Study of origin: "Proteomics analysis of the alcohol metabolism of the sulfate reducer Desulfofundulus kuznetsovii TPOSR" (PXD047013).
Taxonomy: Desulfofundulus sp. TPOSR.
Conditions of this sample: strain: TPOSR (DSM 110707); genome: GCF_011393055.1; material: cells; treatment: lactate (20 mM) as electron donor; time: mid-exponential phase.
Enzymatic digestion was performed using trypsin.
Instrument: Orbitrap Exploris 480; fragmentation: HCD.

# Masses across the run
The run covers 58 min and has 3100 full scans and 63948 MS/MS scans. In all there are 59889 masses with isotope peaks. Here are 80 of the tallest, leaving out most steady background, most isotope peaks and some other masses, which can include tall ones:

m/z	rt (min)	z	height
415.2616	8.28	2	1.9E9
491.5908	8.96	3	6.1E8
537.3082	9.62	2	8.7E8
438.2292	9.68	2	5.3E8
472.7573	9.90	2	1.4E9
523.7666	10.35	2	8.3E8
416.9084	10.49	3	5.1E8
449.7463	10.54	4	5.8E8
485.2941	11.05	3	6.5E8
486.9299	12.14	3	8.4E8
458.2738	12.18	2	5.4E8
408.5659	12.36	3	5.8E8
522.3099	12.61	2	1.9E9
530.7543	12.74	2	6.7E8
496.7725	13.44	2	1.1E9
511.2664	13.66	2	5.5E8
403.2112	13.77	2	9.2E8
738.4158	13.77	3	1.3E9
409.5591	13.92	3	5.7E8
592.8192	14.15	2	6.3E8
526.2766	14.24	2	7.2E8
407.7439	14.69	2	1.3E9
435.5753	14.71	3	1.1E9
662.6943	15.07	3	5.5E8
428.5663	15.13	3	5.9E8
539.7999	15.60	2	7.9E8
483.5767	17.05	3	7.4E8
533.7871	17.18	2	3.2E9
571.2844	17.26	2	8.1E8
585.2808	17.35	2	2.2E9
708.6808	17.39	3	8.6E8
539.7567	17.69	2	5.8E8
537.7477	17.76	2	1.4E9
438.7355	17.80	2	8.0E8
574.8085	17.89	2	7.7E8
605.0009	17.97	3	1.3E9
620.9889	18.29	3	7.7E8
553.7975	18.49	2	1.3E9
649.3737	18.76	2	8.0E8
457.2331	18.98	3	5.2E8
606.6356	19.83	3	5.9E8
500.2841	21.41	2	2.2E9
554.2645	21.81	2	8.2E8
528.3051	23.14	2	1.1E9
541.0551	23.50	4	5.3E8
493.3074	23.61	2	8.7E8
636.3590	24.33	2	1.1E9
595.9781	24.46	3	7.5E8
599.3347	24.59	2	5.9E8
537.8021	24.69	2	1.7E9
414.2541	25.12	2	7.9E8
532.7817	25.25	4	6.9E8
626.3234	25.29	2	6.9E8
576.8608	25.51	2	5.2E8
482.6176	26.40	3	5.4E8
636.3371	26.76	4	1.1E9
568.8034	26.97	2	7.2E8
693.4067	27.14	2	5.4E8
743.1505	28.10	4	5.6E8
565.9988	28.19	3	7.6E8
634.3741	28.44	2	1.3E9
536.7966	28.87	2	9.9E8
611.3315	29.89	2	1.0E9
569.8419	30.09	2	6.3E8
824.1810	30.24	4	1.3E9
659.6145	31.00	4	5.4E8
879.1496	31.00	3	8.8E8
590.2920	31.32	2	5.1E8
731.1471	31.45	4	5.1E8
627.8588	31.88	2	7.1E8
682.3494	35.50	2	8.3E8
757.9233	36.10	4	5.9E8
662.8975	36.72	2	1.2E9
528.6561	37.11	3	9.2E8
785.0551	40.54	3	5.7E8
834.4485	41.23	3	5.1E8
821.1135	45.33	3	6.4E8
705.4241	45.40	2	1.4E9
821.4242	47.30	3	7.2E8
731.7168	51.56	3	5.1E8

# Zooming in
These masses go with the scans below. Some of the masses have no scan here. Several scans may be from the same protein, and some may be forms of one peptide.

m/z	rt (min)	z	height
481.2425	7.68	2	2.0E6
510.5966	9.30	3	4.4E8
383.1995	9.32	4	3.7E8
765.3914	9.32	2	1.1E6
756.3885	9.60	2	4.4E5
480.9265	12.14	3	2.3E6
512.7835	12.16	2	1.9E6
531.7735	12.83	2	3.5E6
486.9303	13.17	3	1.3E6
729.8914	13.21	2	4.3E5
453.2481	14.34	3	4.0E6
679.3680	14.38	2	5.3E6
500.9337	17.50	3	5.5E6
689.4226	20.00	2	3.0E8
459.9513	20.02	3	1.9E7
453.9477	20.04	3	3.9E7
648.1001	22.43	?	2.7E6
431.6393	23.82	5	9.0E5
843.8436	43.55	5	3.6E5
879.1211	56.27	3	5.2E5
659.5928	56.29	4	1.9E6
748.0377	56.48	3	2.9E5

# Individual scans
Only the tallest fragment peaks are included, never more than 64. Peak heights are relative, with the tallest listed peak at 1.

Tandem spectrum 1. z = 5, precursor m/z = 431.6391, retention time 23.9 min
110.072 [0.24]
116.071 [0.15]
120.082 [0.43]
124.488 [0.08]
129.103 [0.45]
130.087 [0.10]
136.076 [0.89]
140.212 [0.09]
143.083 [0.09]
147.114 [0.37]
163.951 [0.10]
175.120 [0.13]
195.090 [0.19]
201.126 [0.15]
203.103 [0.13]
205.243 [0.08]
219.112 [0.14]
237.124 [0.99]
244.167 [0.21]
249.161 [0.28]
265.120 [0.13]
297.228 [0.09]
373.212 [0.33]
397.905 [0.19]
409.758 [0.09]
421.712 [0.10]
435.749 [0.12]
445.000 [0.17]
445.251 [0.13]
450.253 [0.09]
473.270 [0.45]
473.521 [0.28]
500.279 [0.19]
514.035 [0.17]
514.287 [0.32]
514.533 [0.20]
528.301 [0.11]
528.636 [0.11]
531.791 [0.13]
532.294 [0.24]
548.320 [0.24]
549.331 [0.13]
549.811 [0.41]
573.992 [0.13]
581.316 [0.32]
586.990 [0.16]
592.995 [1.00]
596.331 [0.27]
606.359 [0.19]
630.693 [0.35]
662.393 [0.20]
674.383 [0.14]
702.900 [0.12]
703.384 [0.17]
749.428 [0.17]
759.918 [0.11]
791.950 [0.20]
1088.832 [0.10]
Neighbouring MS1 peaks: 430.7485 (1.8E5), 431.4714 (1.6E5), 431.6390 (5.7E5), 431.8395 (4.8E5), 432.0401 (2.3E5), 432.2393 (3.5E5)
Peak annotations: 110.072 -> imm H; 129.103 -> y1-H2O; 130.087 -> y1-NH3; 136.076 -> imm Y; 147.114 -> y1; 195.090 -> internal GH; 237.124 -> a2; 265.120 -> b2; 373.212 -> y3; 500.279 -> y8 2+; 528.301 -> y14 3+; 528.636 -> y14 3+ isotope; 549.811 -> y9 2+; 573.992 -> y15 3+; 592.995 -> y16 3+; 606.359 -> y10 2+; 630.693 -> y17 3+; 791.950 -> y14 2+
Interpretation: TYIGHGGKEIVERVLEPEK, probability 99%
Protein: sulfate adenylyltransferase (SAMN02745219_03055, A0A1M6L4S9, Desulfofundulus thermosubterraneus)

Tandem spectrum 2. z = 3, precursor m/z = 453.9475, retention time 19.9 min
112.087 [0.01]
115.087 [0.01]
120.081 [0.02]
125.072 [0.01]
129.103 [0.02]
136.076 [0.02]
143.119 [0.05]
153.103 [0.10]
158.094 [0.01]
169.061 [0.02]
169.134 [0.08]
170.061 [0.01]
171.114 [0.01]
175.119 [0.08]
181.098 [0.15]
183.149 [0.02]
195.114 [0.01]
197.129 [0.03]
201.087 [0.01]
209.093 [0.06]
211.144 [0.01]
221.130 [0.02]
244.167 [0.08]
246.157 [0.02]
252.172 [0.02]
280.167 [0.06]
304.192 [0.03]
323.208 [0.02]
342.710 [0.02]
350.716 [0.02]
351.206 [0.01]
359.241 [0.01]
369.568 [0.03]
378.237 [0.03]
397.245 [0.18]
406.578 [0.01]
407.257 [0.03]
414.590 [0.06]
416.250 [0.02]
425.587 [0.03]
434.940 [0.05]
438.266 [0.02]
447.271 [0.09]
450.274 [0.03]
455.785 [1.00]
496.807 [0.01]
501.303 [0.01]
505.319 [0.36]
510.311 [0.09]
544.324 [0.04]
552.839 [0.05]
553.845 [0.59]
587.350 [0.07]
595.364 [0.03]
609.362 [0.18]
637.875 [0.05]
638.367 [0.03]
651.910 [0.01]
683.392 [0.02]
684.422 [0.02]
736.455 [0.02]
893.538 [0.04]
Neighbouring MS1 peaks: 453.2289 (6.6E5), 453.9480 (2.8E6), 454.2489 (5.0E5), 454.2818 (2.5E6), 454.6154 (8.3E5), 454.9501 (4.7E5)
Peak annotations: 112.087 -> imm R-NH3; 143.119 -> a2; 153.103 -> b2-H2O; 158.094 -> y1-NH3; 169.134 -> internal LT(-h2o)-CO; 171.114 -> b2; 175.119 -> y1; 181.098 -> internal T(-h2o)P; 183.149 -> internal PI-CO; 197.129 -> internal LT(-h2o); 211.144 -> internal PI; 246.157 -> y2; 280.167 -> internal T(-h2o)PV; 323.208 -> a4; 350.716 -> y6 2+; 351.206 -> b4; 359.241 -> y3; 369.568 -> y10 3+; 397.245 -> y11 3+; 407.257 -> y7 2+; 434.940 -> y12 3+; 447.271 -> y8-NH3 2+; 450.274 -> b5; 455.785 -> y8 2+; 496.807 -> y9-NH3 2+; 501.303 -> b10 2+; 505.319 -> y9 2+; 544.324 -> y5; 553.845 -> y10 2+; 595.364 -> y11 2+; 651.910 -> y12 2+; 683.392 -> y6-NH3; 893.538 -> y8-NH3
Interpretation: GLT(-h2o)PVPIRGQIAR, probability 90%
Protein: sulfate adenylyltransferase (SAMN02745219_03055, A0A1M6L4S9, Desulfofundulus thermosubterraneus)

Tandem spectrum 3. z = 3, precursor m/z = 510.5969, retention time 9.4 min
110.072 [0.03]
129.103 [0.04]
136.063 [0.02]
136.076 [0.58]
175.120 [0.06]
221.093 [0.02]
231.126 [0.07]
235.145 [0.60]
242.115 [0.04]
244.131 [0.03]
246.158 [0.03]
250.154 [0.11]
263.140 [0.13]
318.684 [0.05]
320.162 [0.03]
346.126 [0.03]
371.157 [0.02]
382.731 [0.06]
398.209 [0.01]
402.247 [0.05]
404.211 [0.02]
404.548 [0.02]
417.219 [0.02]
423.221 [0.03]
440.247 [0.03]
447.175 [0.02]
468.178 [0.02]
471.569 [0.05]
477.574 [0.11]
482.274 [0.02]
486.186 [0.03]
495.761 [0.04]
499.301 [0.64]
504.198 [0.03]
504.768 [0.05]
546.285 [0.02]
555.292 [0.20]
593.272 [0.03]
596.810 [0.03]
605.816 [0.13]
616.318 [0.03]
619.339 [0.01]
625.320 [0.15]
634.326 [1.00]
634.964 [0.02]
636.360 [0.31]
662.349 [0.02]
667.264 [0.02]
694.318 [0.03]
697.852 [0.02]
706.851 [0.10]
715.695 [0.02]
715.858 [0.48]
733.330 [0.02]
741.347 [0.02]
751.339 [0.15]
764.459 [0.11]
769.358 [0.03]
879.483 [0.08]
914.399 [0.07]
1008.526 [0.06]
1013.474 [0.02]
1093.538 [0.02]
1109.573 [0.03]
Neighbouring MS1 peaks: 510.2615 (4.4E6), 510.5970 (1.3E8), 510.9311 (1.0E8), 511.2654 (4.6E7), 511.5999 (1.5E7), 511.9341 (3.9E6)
Peak annotations: 110.072 -> imm H; 136.076 -> imm Y; 175.120 -> y1; 221.093 -> internal YG; 235.145 -> a2; 244.131 -> internal DK; 246.158 -> y2; 250.154 -> y5 2+; 263.140 -> b2; 318.684 -> y6 2+; 320.162 -> b3; 346.126 -> internal TED; 382.731 -> y7 2+; 402.247 -> y4; 404.211 -> y11 3+; 404.548 -> y11 3+ isotope; 423.221 -> y12 3+; 440.247 -> y8 2+; 447.175 -> internal TTED; 477.574 -> y13 3+; 482.274 -> y5-NH3; 495.761 -> y9-H2O 2+; 499.301 -> y5; 504.768 -> y9 2+; 546.285 -> y10-H2O 2+; 555.292 -> y10 2+; 596.810 -> y11-H2O 2+; 605.816 -> y11 2+; 619.339 -> y6-NH3; 625.320 -> y12-H2O 2+; 634.326 -> y12 2+; 636.360 -> y6; 706.851 -> y13-H2O 2+; 715.858 -> y13 2+; 764.459 -> y7; 879.483 -> y8; 1008.526 -> y9; 1013.474 -> b9-H2O; 1109.573 -> y10
Interpretation: VYGTTEDKHPGVAR, probability 99%
Protein: sulfate adenylyltransferase (SAMN02745219_03055, A0A1M6L4S9, Desulfofundulus thermosubterraneus)

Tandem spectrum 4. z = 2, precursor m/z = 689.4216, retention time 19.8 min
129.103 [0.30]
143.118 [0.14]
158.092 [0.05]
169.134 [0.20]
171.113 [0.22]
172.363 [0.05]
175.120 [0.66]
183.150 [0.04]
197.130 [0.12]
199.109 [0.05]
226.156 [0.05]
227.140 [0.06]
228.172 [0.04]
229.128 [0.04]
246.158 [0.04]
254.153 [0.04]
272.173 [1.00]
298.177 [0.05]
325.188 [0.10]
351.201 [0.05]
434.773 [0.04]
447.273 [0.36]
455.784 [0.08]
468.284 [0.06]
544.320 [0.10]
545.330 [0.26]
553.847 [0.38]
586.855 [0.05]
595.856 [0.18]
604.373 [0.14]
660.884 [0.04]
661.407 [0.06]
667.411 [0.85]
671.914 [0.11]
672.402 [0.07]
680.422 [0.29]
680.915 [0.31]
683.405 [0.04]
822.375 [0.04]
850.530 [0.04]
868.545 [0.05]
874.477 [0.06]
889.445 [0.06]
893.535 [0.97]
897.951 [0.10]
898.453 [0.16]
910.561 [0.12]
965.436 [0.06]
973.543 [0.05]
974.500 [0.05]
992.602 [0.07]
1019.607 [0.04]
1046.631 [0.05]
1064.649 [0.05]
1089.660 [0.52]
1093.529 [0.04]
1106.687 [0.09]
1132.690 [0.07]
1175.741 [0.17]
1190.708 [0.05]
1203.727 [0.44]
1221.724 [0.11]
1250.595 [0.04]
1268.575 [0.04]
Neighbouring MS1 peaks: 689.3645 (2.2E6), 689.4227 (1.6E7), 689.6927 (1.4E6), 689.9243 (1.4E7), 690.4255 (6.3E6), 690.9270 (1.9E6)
Compared with scan 2, this peptide measures about 18.01 Da heavier. Shared peaks include scan 2's b2, y1, y2, y5, y8 2+ and y10 2+. Moved by the same mass, divided by the ion's charge: that scan's b5 to 468.284, y11 2+ to 604.373.
Peak annotations: 143.118 -> a2; 158.092 -> y1-NH3; 169.134 -> internal PV-CO; 171.113 -> b2; 175.120 -> y1; 197.130 -> internal PV; 199.109 -> internal TP; 229.128 -> y2-NH3; 246.158 -> y2; 254.153 -> b3-H2O; 298.177 -> internal TPV; 351.201 -> b4-H2O; 447.273 -> y8-NH3 2+; 455.784 -> y8 2+; 468.284 -> b5; 544.320 -> y5; 545.330 -> y10-NH3 2+; 553.847 -> y10 2+; 595.856 -> y11-NH3 2+; 604.373 -> y11 2+; 680.422 -> precursor-H2O 2+; 680.915 -> precursor-NH3 2+; 683.405 -> y6-NH3; 893.535 -> y8-NH3; 910.561 -> y8; 992.602 -> y9-NH3; 1019.607 -> b10; 1089.660 -> y10-NH3; 1106.687 -> y10; 1132.690 -> b11; 1190.708 -> y11-NH3; 1203.727 -> b12
Interpretation: GLTPVPIRGQIAR, probability 99%
Protein: sulfate adenylyltransferase (SAMN02745219_03055, A0A1M6L4S9, Desulfofundulus thermosubterraneus)
Likely also present: KVEAVEFAVKYDDGKDPR (3+, m/z 689.36): 228.172 -> b2; 272.173 -> y2; 874.477 -> b8; 965.436 -> y8; 973.543 -> b9; 1093.529 -> y9

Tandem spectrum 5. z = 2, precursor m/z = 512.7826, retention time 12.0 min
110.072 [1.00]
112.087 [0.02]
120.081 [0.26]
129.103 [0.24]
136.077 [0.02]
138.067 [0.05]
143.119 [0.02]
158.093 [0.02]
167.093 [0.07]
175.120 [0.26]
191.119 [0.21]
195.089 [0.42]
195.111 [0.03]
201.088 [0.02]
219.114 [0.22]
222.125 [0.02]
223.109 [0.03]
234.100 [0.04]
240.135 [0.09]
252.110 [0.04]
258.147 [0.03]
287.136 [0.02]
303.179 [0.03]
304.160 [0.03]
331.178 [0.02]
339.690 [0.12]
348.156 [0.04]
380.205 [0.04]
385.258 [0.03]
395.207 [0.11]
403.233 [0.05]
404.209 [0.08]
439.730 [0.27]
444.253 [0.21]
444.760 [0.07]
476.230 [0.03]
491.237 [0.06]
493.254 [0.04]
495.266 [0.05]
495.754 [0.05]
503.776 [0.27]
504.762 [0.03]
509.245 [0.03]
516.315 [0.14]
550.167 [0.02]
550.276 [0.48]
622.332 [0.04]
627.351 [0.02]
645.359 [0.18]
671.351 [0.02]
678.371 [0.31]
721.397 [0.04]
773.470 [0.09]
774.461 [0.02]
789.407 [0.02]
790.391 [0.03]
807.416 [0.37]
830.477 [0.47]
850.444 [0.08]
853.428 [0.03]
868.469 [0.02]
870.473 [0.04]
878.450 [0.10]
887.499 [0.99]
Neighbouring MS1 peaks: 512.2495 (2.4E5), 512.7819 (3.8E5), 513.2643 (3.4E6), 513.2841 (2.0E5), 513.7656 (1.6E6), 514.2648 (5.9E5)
Peak annotations: 110.072 -> imm H; 112.087 -> imm R-NH3; 158.093 -> y1-NH3; 167.093 -> a2; 175.120 -> y1; 195.089 -> b2; 234.100 -> b3-H2O; 240.135 -> internal KE-H2O; 252.110 -> b3; 258.147 -> internal KE; 287.136 -> y2-NH3; 304.160 -> y2; 380.205 -> b4; 403.233 -> y3; 444.253 -> y8 2+; 491.237 -> b5-H2O; 503.776 -> precursor-H2O 2+; 509.245 -> b5; 516.315 -> y4; 622.332 -> b6; 627.351 -> y5-H2O; 645.359 -> y5; 721.397 -> b7; 830.477 -> y7; 850.444 -> b8; 870.473 -> y8-NH3; 887.499 -> y8
Interpretation: HGGKEIVER, probability 99%
Protein: sulfate adenylyltransferase (SAMN02745219_03055, A0A1M6L4S9, Desulfofundulus thermosubterraneus)

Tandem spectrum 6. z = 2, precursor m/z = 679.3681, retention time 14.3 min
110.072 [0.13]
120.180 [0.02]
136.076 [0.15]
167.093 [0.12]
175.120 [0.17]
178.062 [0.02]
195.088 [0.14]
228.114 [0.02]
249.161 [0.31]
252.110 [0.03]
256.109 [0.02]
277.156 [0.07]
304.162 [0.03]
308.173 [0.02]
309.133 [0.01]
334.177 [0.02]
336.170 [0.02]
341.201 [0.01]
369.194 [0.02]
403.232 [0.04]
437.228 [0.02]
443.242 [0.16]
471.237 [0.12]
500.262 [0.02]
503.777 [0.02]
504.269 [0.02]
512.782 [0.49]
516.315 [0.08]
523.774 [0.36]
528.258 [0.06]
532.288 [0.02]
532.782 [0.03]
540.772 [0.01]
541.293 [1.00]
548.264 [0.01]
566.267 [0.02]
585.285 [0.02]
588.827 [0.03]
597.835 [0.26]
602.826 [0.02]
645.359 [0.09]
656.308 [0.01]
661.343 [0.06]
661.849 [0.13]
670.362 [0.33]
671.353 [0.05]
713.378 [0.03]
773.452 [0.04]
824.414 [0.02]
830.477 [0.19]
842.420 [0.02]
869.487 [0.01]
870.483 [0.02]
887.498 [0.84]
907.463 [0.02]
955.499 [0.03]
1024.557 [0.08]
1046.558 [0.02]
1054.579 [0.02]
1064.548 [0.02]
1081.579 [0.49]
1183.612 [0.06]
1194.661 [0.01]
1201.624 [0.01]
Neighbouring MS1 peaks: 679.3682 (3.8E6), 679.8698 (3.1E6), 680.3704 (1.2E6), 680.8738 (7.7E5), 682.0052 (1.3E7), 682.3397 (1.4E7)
Relative to scan 5, this peptide measures about 333.17 Da heavier. Shared peaks include scan 5's y1, y2, y3, y4, y5, y7 and y8. Moved by the same mass: scan 5's b2 to 528.258 (b5 here), b3 to 585.285 (b6 here), b4 to 713.378 (b7 here), b5 to 842.420 (b8 here), b6 to 955.499 (b9 here).
Peak annotations: 110.072 -> imm H; 136.076 -> imm Y; 167.093 -> internal GH-CO; 175.120 -> y1; 195.088 -> internal GH; 249.161 -> a2; 252.110 -> internal GHG; 277.156 -> b2; 304.162 -> y2; 308.173 -> internal IGH; 309.133 -> internal GHGG; 334.177 -> b3; 403.232 -> y3; 443.242 -> a4; 471.237 -> b4; 500.262 -> a5; 503.777 -> y9-H2O 2+; 504.269 -> y9-NH3 2+; 512.782 -> y9 2+; 516.315 -> y4; 528.258 -> b5; 532.288 -> y10-H2O 2+; 532.782 -> y10-NH3 2+; 541.293 -> y10 2+; 585.285 -> b6; 588.827 -> y11-H2O 2+; 597.835 -> y11 2+; 645.359 -> y5; 670.362 -> precursor-H2O 2+; 713.378 -> b7; 773.452 -> y6; 824.414 -> b8-H2O; 830.477 -> y7; 842.420 -> b8; 869.487 -> y8-H2O; 887.498 -> y8; 955.499 -> b9; 1024.557 -> y9; 1054.579 -> b10; 1064.548 -> y10-NH3; 1081.579 -> y10; 1183.612 -> b11; 1194.661 -> y11
Interpretation: YIGHGGKEIVER, probability 99%
Protein: sulfate adenylyltransferase (SAMN02745219_03055, A0A1M6L4S9, Desulfofundulus thermosubterraneus)

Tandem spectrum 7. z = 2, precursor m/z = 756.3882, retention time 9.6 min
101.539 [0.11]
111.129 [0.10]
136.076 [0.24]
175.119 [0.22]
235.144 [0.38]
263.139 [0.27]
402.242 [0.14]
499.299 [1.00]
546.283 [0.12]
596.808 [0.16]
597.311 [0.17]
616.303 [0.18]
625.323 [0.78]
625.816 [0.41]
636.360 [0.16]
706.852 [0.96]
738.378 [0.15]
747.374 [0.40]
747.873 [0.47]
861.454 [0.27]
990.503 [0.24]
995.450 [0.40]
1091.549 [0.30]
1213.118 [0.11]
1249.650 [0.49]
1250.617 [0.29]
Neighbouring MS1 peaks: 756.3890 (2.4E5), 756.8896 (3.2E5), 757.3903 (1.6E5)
Compared with scan 3, this peptide measures about 18.01 Da lighter. Shared peaks include scan 3's b2, y1, y4, y5 and y6. Moved by the same mass, divided by the ion's charge: scan 3's y9 to 990.503, y10 to 1091.549, y10 2+ to 546.283, y11 2+ to 596.808, y12 2+ to 625.323.
Peak annotations: 136.076 -> imm Y; 175.119 -> y1; 235.144 -> a2; 263.139 -> b2; 402.242 -> y4; 499.299 -> y5; 546.283 -> y10 2+; 596.808 -> y11 2+; 597.311 -> y11 2+ isotope; 616.303 -> y12-H2O 2+; 625.323 -> y12 2+; 636.360 -> y6; 706.852 -> y13 2+; 747.374 -> precursor-H2O 2+; 747.873 -> precursor-NH3 2+; 861.454 -> y8; 990.503 -> y9; 995.450 -> b9-H2O; 1091.549 -> y10; 1249.650 -> y12
Interpretation: VYGTTED(-h2o)KHPGVAR, probability 75%; or VYGTTE(-h2o)DKHPGVAR, probability 10%
Positional isomers that this scan does not fully resolve.
Protein: sulfate adenylyltransferase (SAMN02745219_03055, A0A1M6L4S9, Desulfofundulus thermosubterraneus)

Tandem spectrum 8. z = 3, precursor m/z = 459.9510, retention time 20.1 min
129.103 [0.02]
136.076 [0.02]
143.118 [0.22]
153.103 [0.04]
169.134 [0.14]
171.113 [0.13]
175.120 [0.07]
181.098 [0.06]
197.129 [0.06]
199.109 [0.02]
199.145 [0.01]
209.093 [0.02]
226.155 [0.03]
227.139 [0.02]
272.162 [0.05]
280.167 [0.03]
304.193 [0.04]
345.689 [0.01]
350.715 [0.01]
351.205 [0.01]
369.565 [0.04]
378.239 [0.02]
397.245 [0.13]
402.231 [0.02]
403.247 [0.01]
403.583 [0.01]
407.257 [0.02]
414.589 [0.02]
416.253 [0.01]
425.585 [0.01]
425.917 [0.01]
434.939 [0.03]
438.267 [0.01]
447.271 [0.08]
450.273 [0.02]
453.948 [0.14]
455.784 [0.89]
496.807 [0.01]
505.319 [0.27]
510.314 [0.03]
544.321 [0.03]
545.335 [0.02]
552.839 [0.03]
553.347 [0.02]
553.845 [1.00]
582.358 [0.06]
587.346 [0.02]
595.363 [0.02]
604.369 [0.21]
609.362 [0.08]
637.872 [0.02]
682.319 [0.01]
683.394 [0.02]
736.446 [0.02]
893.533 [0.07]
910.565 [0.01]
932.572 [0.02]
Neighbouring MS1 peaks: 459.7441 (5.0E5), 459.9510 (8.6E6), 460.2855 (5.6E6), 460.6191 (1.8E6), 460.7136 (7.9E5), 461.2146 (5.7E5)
The same neutral mass as scan 4, at another charge and at about the same time. Shared peaks include scan 4's b2, y1, y5, y8, y8 2+, y10 2+ and y11 2+.
Peak annotations: 143.118 -> a2; 153.103 -> b2-H2O; 169.134 -> internal PV-CO; 171.113 -> b2; 175.120 -> y1; 181.098 -> internal TP-H2O; 197.129 -> internal PV; 199.109 -> internal TP; 272.162 -> b3; 350.715 -> y6 2+; 351.205 -> b4-H2O; 369.565 -> y10 3+; 403.247 -> y11 3+; 403.583 -> y11 3+ isotope; 407.257 -> y7 2+; 447.271 -> y8-NH3 2+; 450.273 -> b5-H2O; 453.948 -> precursor-H2O 3+; 455.784 -> y8 2+; 496.807 -> y9-NH3 2+; 505.319 -> y9 2+; 544.321 -> y5; 545.335 -> y10-NH3 2+; 553.845 -> y10 2+; 595.363 -> y11-H2O 2+; 604.369 -> y11 2+; 683.394 -> y6-NH3; 893.533 -> y8-NH3; 910.565 -> y8
Interpretation: GLTPVPIRGQIAR, probability 99%
Protein: sulfate adenylyltransferase (SAMN02745219_03055, A0A1M6L4S9, Desulfofundulus thermosubterraneus)

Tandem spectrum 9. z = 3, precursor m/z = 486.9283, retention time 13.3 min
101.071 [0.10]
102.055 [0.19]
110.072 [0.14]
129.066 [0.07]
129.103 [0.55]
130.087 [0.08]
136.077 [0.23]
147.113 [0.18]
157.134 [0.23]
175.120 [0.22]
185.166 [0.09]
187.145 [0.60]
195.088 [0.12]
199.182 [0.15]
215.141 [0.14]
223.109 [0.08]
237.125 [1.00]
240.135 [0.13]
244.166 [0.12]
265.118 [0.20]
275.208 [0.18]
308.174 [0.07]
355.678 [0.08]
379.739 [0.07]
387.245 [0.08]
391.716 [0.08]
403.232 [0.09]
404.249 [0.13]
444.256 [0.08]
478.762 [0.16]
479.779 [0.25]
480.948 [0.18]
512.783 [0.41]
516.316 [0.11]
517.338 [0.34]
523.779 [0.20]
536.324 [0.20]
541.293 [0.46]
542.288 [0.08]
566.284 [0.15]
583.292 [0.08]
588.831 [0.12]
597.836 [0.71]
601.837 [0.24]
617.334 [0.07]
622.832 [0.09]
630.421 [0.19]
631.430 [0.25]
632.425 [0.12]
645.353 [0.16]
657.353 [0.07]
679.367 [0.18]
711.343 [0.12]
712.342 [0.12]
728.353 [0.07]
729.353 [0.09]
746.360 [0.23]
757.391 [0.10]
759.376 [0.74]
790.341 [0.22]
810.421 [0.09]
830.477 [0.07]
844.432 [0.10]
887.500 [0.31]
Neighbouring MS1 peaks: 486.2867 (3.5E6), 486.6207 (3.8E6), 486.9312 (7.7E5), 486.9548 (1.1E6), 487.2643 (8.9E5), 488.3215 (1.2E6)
Against scan 6, this peptide measures about 101.04 Da heavier. Recurring here: that scan's y3, y4, y5, y7, y8, y9 2+, y10 2+ and y11 2+.
Peak annotations: 102.055 -> imm E; 110.072 -> imm H; 136.077 -> imm Y; 175.120 -> y1; 237.125 -> a2; 265.118 -> b2; 308.174 -> internal IGH; 403.232 -> y3; 444.256 -> y8 2+; 512.783 -> y9 2+; 516.316 -> y4; 541.293 -> y10 2+; 588.831 -> y11-H2O 2+; 597.836 -> y11 2+; 645.353 -> y5; 679.367 -> y12 2+; 830.477 -> y7; 887.500 -> y8
Interpretation: TYIGHGGKEIVER, probability 99%
Protein: sulfate adenylyltransferase (SAMN02745219_03055, A0A1M6L4S9, Desulfofundulus thermosubterraneus)

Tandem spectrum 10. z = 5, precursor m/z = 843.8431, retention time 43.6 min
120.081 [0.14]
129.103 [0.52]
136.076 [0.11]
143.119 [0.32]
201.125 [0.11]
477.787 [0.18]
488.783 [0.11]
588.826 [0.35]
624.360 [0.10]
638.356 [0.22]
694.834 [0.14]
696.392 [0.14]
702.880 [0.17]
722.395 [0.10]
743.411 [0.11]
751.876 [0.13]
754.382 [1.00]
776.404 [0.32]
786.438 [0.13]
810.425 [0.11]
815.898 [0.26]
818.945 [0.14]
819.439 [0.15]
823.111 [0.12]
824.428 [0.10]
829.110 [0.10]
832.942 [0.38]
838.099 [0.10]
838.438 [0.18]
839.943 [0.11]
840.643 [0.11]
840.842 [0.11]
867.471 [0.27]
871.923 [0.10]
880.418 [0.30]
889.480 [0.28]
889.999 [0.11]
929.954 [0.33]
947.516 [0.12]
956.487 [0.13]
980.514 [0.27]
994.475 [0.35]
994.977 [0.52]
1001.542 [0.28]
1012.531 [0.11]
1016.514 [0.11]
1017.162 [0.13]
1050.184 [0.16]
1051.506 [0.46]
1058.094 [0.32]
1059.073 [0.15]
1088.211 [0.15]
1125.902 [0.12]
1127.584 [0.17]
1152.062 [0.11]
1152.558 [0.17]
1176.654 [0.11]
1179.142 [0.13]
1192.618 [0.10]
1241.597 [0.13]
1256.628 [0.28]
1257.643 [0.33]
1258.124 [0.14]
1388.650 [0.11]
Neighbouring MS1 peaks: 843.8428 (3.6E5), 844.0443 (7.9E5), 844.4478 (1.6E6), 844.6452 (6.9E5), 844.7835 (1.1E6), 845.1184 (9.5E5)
Peak annotations: 120.081 -> imm F; 129.103 -> y1-H2O; 136.076 -> imm Y; 143.119 -> a2; 477.787 -> b9 2+; 694.834 -> y11 2+; 743.411 -> b20 3+; 786.438 -> b21 3+; 815.898 -> y13 2+; 880.418 -> y14 2+; 929.954 -> y15 2+; 994.475 -> y16 2+; 994.977 -> y16 2+ isotope; 1001.542 -> b18 2+; 1016.514 -> y25 3+; 1050.184 -> y26 3+; 1058.094 -> b19 2+; 1179.142 -> b21 2+; 1241.597 -> y10; 1388.650 -> y11
Interpretation: GIKEGDKLLLTYQDKPMAILEVEEIFTYDKQEMAQK, probability 90%
Protein: sulfate adenylyltransferase (SAMN02745219_03055, A0A1M6L4S9, Desulfofundulus thermosubterraneus)
Likely also present: HIGKQALLDEAVEM(ox)LIPEAYFK (3+, m/z 844.45): 754.382 -> y6; 867.471 -> y7; 1127.584 -> y9; 1256.628 -> y10

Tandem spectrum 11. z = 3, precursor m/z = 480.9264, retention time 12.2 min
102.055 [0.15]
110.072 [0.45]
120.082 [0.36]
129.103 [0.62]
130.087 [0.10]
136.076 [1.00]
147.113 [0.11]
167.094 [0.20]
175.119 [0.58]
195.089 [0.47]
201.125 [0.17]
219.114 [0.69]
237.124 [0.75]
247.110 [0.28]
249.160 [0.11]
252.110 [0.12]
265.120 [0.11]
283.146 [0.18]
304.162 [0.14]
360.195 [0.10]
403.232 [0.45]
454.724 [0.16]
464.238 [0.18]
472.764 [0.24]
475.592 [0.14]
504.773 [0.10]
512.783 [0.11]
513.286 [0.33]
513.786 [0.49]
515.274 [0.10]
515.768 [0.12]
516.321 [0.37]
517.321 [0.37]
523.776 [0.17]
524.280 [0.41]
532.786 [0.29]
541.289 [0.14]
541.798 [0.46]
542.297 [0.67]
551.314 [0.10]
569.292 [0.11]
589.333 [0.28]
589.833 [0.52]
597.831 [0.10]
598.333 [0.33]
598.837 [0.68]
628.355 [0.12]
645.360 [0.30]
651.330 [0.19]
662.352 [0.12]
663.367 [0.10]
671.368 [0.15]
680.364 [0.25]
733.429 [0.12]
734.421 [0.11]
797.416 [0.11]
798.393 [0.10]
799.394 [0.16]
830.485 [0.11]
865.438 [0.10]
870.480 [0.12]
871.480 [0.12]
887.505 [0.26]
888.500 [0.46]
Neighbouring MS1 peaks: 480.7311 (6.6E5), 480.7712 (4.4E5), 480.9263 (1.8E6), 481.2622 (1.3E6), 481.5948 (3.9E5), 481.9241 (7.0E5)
Against scan 9, the neutral mass is about 18.01 Da lighter. The peaks in common include scan 9's y3, y4, y5, y7, y8, y9 2+, y10 2+ and y11 2+. Shifted by that mass: that scan's b2 to 247.110.
Peak annotations: 102.055 -> imm E; 110.072 -> imm H; 136.076 -> imm Y; 175.119 -> y1; 219.114 -> a2; 247.110 -> b2; 252.110 -> internal GHG; 304.162 -> y2; 360.195 -> b3; 403.232 -> y3; 454.724 -> b9-NH3 2+; 512.783 -> y9 2+; 516.321 -> y4; 532.786 -> y10-NH3 2+; 541.289 -> y10 2+; 589.333 -> y11-NH3 2+; 597.831 -> y11 2+; 645.360 -> y5; 830.485 -> y7; 870.480 -> y8-NH3; 871.480 -> y8-NH3 isotope; 887.505 -> y8
Interpretation: T(-h2o)YIGHGGKEIVER, probability 80%
Protein: sulfate adenylyltransferase (SAMN02745219_03055, A0A1M6L4S9, Desulfofundulus thermosubterraneus), if the peptide is right

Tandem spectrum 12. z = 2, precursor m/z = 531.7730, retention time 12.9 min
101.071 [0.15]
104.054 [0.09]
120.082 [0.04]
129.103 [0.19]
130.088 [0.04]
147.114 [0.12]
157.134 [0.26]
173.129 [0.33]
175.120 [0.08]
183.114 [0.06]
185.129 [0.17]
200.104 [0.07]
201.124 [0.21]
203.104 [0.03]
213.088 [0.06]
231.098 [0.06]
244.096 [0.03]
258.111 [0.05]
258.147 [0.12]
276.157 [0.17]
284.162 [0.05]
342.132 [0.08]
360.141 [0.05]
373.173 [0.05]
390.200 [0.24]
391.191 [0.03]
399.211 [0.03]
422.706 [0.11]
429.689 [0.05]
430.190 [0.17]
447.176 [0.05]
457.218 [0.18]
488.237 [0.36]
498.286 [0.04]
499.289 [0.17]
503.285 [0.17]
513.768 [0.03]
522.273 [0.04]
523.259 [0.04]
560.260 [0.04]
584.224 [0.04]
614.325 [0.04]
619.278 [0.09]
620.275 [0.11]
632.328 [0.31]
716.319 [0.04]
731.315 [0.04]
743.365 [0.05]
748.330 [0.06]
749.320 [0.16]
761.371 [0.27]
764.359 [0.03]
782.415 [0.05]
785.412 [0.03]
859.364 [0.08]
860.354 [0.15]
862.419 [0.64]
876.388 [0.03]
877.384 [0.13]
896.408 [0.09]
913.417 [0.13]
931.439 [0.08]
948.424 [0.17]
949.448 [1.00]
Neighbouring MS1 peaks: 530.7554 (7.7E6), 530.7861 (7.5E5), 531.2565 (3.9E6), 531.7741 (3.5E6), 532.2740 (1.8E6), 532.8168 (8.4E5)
Peak annotations: 129.103 -> y1-H2O; 130.088 -> y1-NH3; 147.114 -> y1; 173.129 -> a2; 183.114 -> b2-H2O; 201.124 -> b2; 203.104 -> internal TE-CO; 213.088 -> internal TE-H2O; 231.098 -> internal TE; 244.096 -> internal NE; 258.147 -> y2-H2O; 276.157 -> y2; 284.162 -> b3-H2O; 342.132 -> internal TEE-H2O; 360.141 -> internal TEE; 373.173 -> y3-NH3; 390.200 -> y3; 422.706 -> y7-H2O 2+; 447.176 -> internal STEE; 503.285 -> y4; 523.259 -> precursor-NH3 2+; 560.260 -> b5; 632.328 -> y5; 743.365 -> y6-H2O; 761.371 -> y6; 862.419 -> y7; 931.439 -> y8-H2O; 949.448 -> y8
Interpretation: ISTEEINEK, probability 99%
Protein: sulfate adenylyltransferase (SAMN02745219_03055, A0A1M6L4S9, Desulfofundulus thermosubterraneus)

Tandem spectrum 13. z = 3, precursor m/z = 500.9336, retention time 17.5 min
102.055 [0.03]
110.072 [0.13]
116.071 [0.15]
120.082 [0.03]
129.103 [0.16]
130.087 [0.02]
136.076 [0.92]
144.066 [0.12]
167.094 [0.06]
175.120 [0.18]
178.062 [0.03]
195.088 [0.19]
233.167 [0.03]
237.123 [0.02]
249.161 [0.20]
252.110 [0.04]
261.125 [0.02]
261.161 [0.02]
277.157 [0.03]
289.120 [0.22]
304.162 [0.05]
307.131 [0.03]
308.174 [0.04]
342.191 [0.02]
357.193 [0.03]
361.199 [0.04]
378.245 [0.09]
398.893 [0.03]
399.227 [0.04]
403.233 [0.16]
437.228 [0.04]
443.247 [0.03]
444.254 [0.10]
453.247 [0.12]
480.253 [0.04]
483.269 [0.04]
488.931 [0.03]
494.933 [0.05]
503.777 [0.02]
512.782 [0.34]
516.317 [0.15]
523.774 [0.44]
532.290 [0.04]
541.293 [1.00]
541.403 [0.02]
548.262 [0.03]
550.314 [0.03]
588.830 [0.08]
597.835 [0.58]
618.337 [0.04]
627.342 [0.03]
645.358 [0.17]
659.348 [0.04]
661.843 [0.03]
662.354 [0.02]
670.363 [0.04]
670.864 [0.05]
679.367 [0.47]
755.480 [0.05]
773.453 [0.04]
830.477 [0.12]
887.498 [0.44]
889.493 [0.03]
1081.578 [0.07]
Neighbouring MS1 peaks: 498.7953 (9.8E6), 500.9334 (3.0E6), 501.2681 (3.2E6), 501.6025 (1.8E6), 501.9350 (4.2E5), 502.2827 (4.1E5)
Compared with scan 9, this peptide measures about 42.02 Da heavier. The peaks in common include scan 9's y5, y7, y8, y8 2+, y9 2+, y10 2+, y11 2+ and y12 2+. Shifted by that mass: that scan's b2 to 307.131.
Peak annotations: 102.055 -> imm E; 110.072 -> imm H; 116.071 -> a1; 136.076 -> imm Y; 144.066 -> b1; 167.094 -> internal GH-CO; 175.120 -> y1; 195.088 -> internal GH; 249.161 -> internal YI-CO; 252.110 -> internal GHG; 277.157 -> internal YI; 289.120 -> b2-H2O; 304.162 -> y2; 307.131 -> b2; 308.174 -> internal IGH; 361.199 -> y10 3+; 398.893 -> y11 3+; 399.227 -> y11 3+ isotope; 403.233 -> y3; 444.254 -> y8 2+; 453.247 -> y12 3+; 494.933 -> precursor-H2O 3+; 503.777 -> y9-H2O 2+; 512.782 -> y9 2+; 516.317 -> y4; 532.290 -> y10-H2O 2+; 541.293 -> y10 2+; 588.830 -> y11-H2O 2+; 597.835 -> y11 2+; 627.342 -> y5-H2O; 645.358 -> y5; 670.363 -> y12-H2O 2+; 670.864 -> y12-H2O 2+ isotope; 679.367 -> y12 2+; 773.453 -> y6; 830.477 -> y7; 887.498 -> y8; 1081.578 -> y10
Interpretation: (ac)-TYIGHGGKEIVER, probability 99%
Protein: sulfate adenylyltransferase (SAMN02745219_03055, A0A1M6L4S9, Desulfofundulus thermosubterraneus)

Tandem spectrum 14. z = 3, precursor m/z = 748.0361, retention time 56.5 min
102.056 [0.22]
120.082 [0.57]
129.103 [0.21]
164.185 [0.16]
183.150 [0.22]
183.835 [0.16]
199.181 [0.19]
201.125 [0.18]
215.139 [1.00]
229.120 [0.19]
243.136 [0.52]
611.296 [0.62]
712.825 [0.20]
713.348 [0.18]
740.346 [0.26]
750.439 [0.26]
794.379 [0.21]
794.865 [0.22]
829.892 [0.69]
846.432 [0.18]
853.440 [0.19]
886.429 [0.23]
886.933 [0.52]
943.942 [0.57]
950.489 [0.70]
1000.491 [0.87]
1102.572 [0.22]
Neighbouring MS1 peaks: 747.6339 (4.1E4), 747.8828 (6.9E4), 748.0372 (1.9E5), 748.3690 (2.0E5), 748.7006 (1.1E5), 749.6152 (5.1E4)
Peak annotations: no ion series assigned
Interpretation: not identified

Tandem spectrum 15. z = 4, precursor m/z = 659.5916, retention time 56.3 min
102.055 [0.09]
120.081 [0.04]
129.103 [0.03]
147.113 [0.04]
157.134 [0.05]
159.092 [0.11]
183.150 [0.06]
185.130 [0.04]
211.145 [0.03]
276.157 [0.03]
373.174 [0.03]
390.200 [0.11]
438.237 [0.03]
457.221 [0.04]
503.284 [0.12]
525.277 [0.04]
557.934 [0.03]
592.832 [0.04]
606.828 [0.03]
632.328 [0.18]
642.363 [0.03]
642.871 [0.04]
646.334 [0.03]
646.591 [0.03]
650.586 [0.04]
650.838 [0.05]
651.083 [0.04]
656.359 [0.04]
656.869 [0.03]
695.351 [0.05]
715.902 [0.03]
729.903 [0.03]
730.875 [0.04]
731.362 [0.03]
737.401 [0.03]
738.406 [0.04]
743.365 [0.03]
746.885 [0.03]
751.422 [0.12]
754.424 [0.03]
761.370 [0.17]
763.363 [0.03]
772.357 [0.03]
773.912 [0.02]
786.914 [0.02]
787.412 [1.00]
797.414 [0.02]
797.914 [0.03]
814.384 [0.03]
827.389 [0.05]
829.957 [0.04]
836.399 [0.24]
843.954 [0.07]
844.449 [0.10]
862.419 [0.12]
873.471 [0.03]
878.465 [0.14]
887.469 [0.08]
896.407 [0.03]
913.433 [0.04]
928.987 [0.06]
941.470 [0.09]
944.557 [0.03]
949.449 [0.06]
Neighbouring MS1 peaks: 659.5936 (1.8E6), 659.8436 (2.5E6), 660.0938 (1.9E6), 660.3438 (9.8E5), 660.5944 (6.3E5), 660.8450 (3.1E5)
Relative to scan 12, this peptide measures about 1572.81 Da heavier. Recurring here: that scan's y1, y2, y3, y4, y5, y6, y7 and y8.
Peak annotations: 102.055 -> imm E; 120.081 -> imm F; 129.103 -> y1-H2O; 147.113 -> y1; 157.134 -> a2; 159.092 -> imm W; 185.130 -> b2; 276.157 -> y2; 373.174 -> y3-NH3; 390.200 -> y3; 438.237 -> b5-NH3; 503.284 -> y4; 632.328 -> y5; 737.401 -> b7-NH3; 743.365 -> y6-H2O; 754.424 -> b7; 761.370 -> y6; 827.389 -> y14-H2O 2+; 836.399 -> y14 2+; 862.419 -> y7; 941.470 -> y16 2+; 949.449 -> y8
Interpretation: LANGVLWPIPIVFDISTEEINEK plus a calcium ion in place of two protons (+37.947 Da), site not determined, probability 90%
Protein: sulfate adenylyltransferase (SAMN02745219_03055, A0A1M6L4S9, Desulfofundulus thermosubterraneus)

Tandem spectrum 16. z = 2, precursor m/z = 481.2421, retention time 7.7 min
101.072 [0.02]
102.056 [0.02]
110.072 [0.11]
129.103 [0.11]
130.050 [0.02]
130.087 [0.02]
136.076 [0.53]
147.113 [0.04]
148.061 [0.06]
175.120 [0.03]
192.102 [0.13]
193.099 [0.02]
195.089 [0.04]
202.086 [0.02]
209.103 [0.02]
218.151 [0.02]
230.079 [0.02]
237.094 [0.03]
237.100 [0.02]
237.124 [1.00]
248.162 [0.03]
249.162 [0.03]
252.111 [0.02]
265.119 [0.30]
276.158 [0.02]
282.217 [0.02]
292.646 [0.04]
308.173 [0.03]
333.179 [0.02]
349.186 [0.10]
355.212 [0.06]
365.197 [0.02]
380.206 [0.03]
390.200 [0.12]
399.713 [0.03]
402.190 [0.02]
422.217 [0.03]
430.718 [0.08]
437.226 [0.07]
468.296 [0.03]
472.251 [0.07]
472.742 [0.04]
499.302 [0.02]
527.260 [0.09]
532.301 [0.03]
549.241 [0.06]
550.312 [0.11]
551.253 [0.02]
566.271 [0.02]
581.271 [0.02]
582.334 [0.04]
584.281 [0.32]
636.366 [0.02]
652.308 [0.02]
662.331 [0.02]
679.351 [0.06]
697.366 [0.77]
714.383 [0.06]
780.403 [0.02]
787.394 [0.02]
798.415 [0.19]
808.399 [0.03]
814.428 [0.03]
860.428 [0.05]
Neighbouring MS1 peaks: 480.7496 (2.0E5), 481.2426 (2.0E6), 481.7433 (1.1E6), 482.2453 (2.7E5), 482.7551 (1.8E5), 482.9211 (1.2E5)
Compared with scan 9, the neutral mass is about 497.29 Da lighter. The peaks in common include that scan's b2. Shifted by that mass, divided by the ion's charge: that scan's y5 to 148.061 (y1 here), y7 to 333.179 (y3 here), y8 to 390.200 (y4 here), y10 2+ to 292.646 (y6 2+ here), y11 2+ to 349.186 (y7 2+ here).
Peak annotations: 102.056 -> imm E; 110.072 -> imm H; 130.050 -> y1-H2O; 136.076 -> imm Y; 148.061 -> y1; 195.089 -> internal GH; 237.124 -> a2; 252.111 -> internal GHG; 265.119 -> b2; 276.158 -> y2; 292.646 -> y6 2+; 308.173 -> internal IGH; 333.179 -> y3; 349.186 -> y7 2+; 365.197 -> internal IGHG; 380.206 -> internal HGGK; 390.200 -> y4; 430.718 -> y8 2+; 527.260 -> y5; 566.271 -> y6-H2O; 584.281 -> y6; 679.351 -> y7-H2O; 697.366 -> y7; 814.428 -> b8; 860.428 -> y8
Interpretation: TYIGHGGKE, probability 99%
Protein: sulfate adenylyltransferase (SAMN02745219_03055, A0A1M6L4S9, Desulfofundulus thermosubterraneus)

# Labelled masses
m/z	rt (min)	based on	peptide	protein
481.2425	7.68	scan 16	TYIGHGGKE	sulfate adenylyltransferase (A0A1M6L4S9)
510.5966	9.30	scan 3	VYGTTEDKHPGVAR	sulfate adenylyltransferase (A0A1M6L4S9)
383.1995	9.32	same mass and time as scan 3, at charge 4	VYGTTEDKHPGVAR	sulfate adenylyltransferase (A0A1M6L4S9)
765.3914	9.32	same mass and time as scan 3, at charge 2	VYGTTEDKHPGVAR	sulfate adenylyltransferase (A0A1M6L4S9)
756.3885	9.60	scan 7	VYGTTED(-h2o)KHPGVAR (site uncertain)	sulfate adenylyltransferase (A0A1M6L4S9)
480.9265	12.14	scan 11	T(-h2o)YIGHGGKEIVER (uncertain)	sulfate adenylyltransferase (A0A1M6L4S9), if the peptide is right
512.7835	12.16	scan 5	HGGKEIVER	sulfate adenylyltransferase (A0A1M6L4S9)
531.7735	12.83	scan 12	ISTEEINEK	sulfate adenylyltransferase (A0A1M6L4S9)
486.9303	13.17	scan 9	TYIGHGGKEIVER	sulfate adenylyltransferase (A0A1M6L4S9)
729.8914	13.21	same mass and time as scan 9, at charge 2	TYIGHGGKEIVER	sulfate adenylyltransferase (A0A1M6L4S9)
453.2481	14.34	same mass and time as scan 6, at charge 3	YIGHGGKEIVER	sulfate adenylyltransferase (A0A1M6L4S9)
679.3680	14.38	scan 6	YIGHGGKEIVER	sulfate adenylyltransferase (A0A1M6L4S9)
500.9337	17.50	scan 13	(ac)-TYIGHGGKEIVER	sulfate adenylyltransferase (A0A1M6L4S9)
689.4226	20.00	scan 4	GLTPVPIRGQIAR	sulfate adenylyltransferase (A0A1M6L4S9)
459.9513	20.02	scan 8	GLTPVPIRGQIAR	sulfate adenylyltransferase (A0A1M6L4S9)
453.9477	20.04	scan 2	GLT(-h2o)PVPIRGQIAR	sulfate adenylyltransferase (A0A1M6L4S9)
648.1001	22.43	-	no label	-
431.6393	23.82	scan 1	TYIGHGGKEIVERVLEPEK	sulfate adenylyltransferase (A0A1M6L4S9)
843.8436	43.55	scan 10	GIKEGDKLLLTYQDKPMAILEVEEIFTYDKQEMAQK	sulfate adenylyltransferase (A0A1M6L4S9)
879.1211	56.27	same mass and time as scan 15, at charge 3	LANGVLWPIPIVFDISTEEINEK, carrying a calcium ion in place of two protons (+37.947 Da) at an undetermined site	sulfate adenylyltransferase (A0A1M6L4S9)
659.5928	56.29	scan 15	LANGVLWPIPIVFDISTEEINEK with a calcium ion in place of two protons (+37.947 Da); the site is not settled	sulfate adenylyltransferase (A0A1M6L4S9)
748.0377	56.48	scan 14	no label	-

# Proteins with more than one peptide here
- Scans 1, 2, 3, 4, 5, 6, 7, 8, 9, 10, 12, 13, 15 and 16: 10 peptides of sulfate adenylyltransferase (SAMN02745219_03055, A0A1M6L4S9, Desulfofundulus thermosubterraneus). These scans cover residues 2-20, 27-39 and 70-142 of its 420 residues. Scan 11 may belong here too.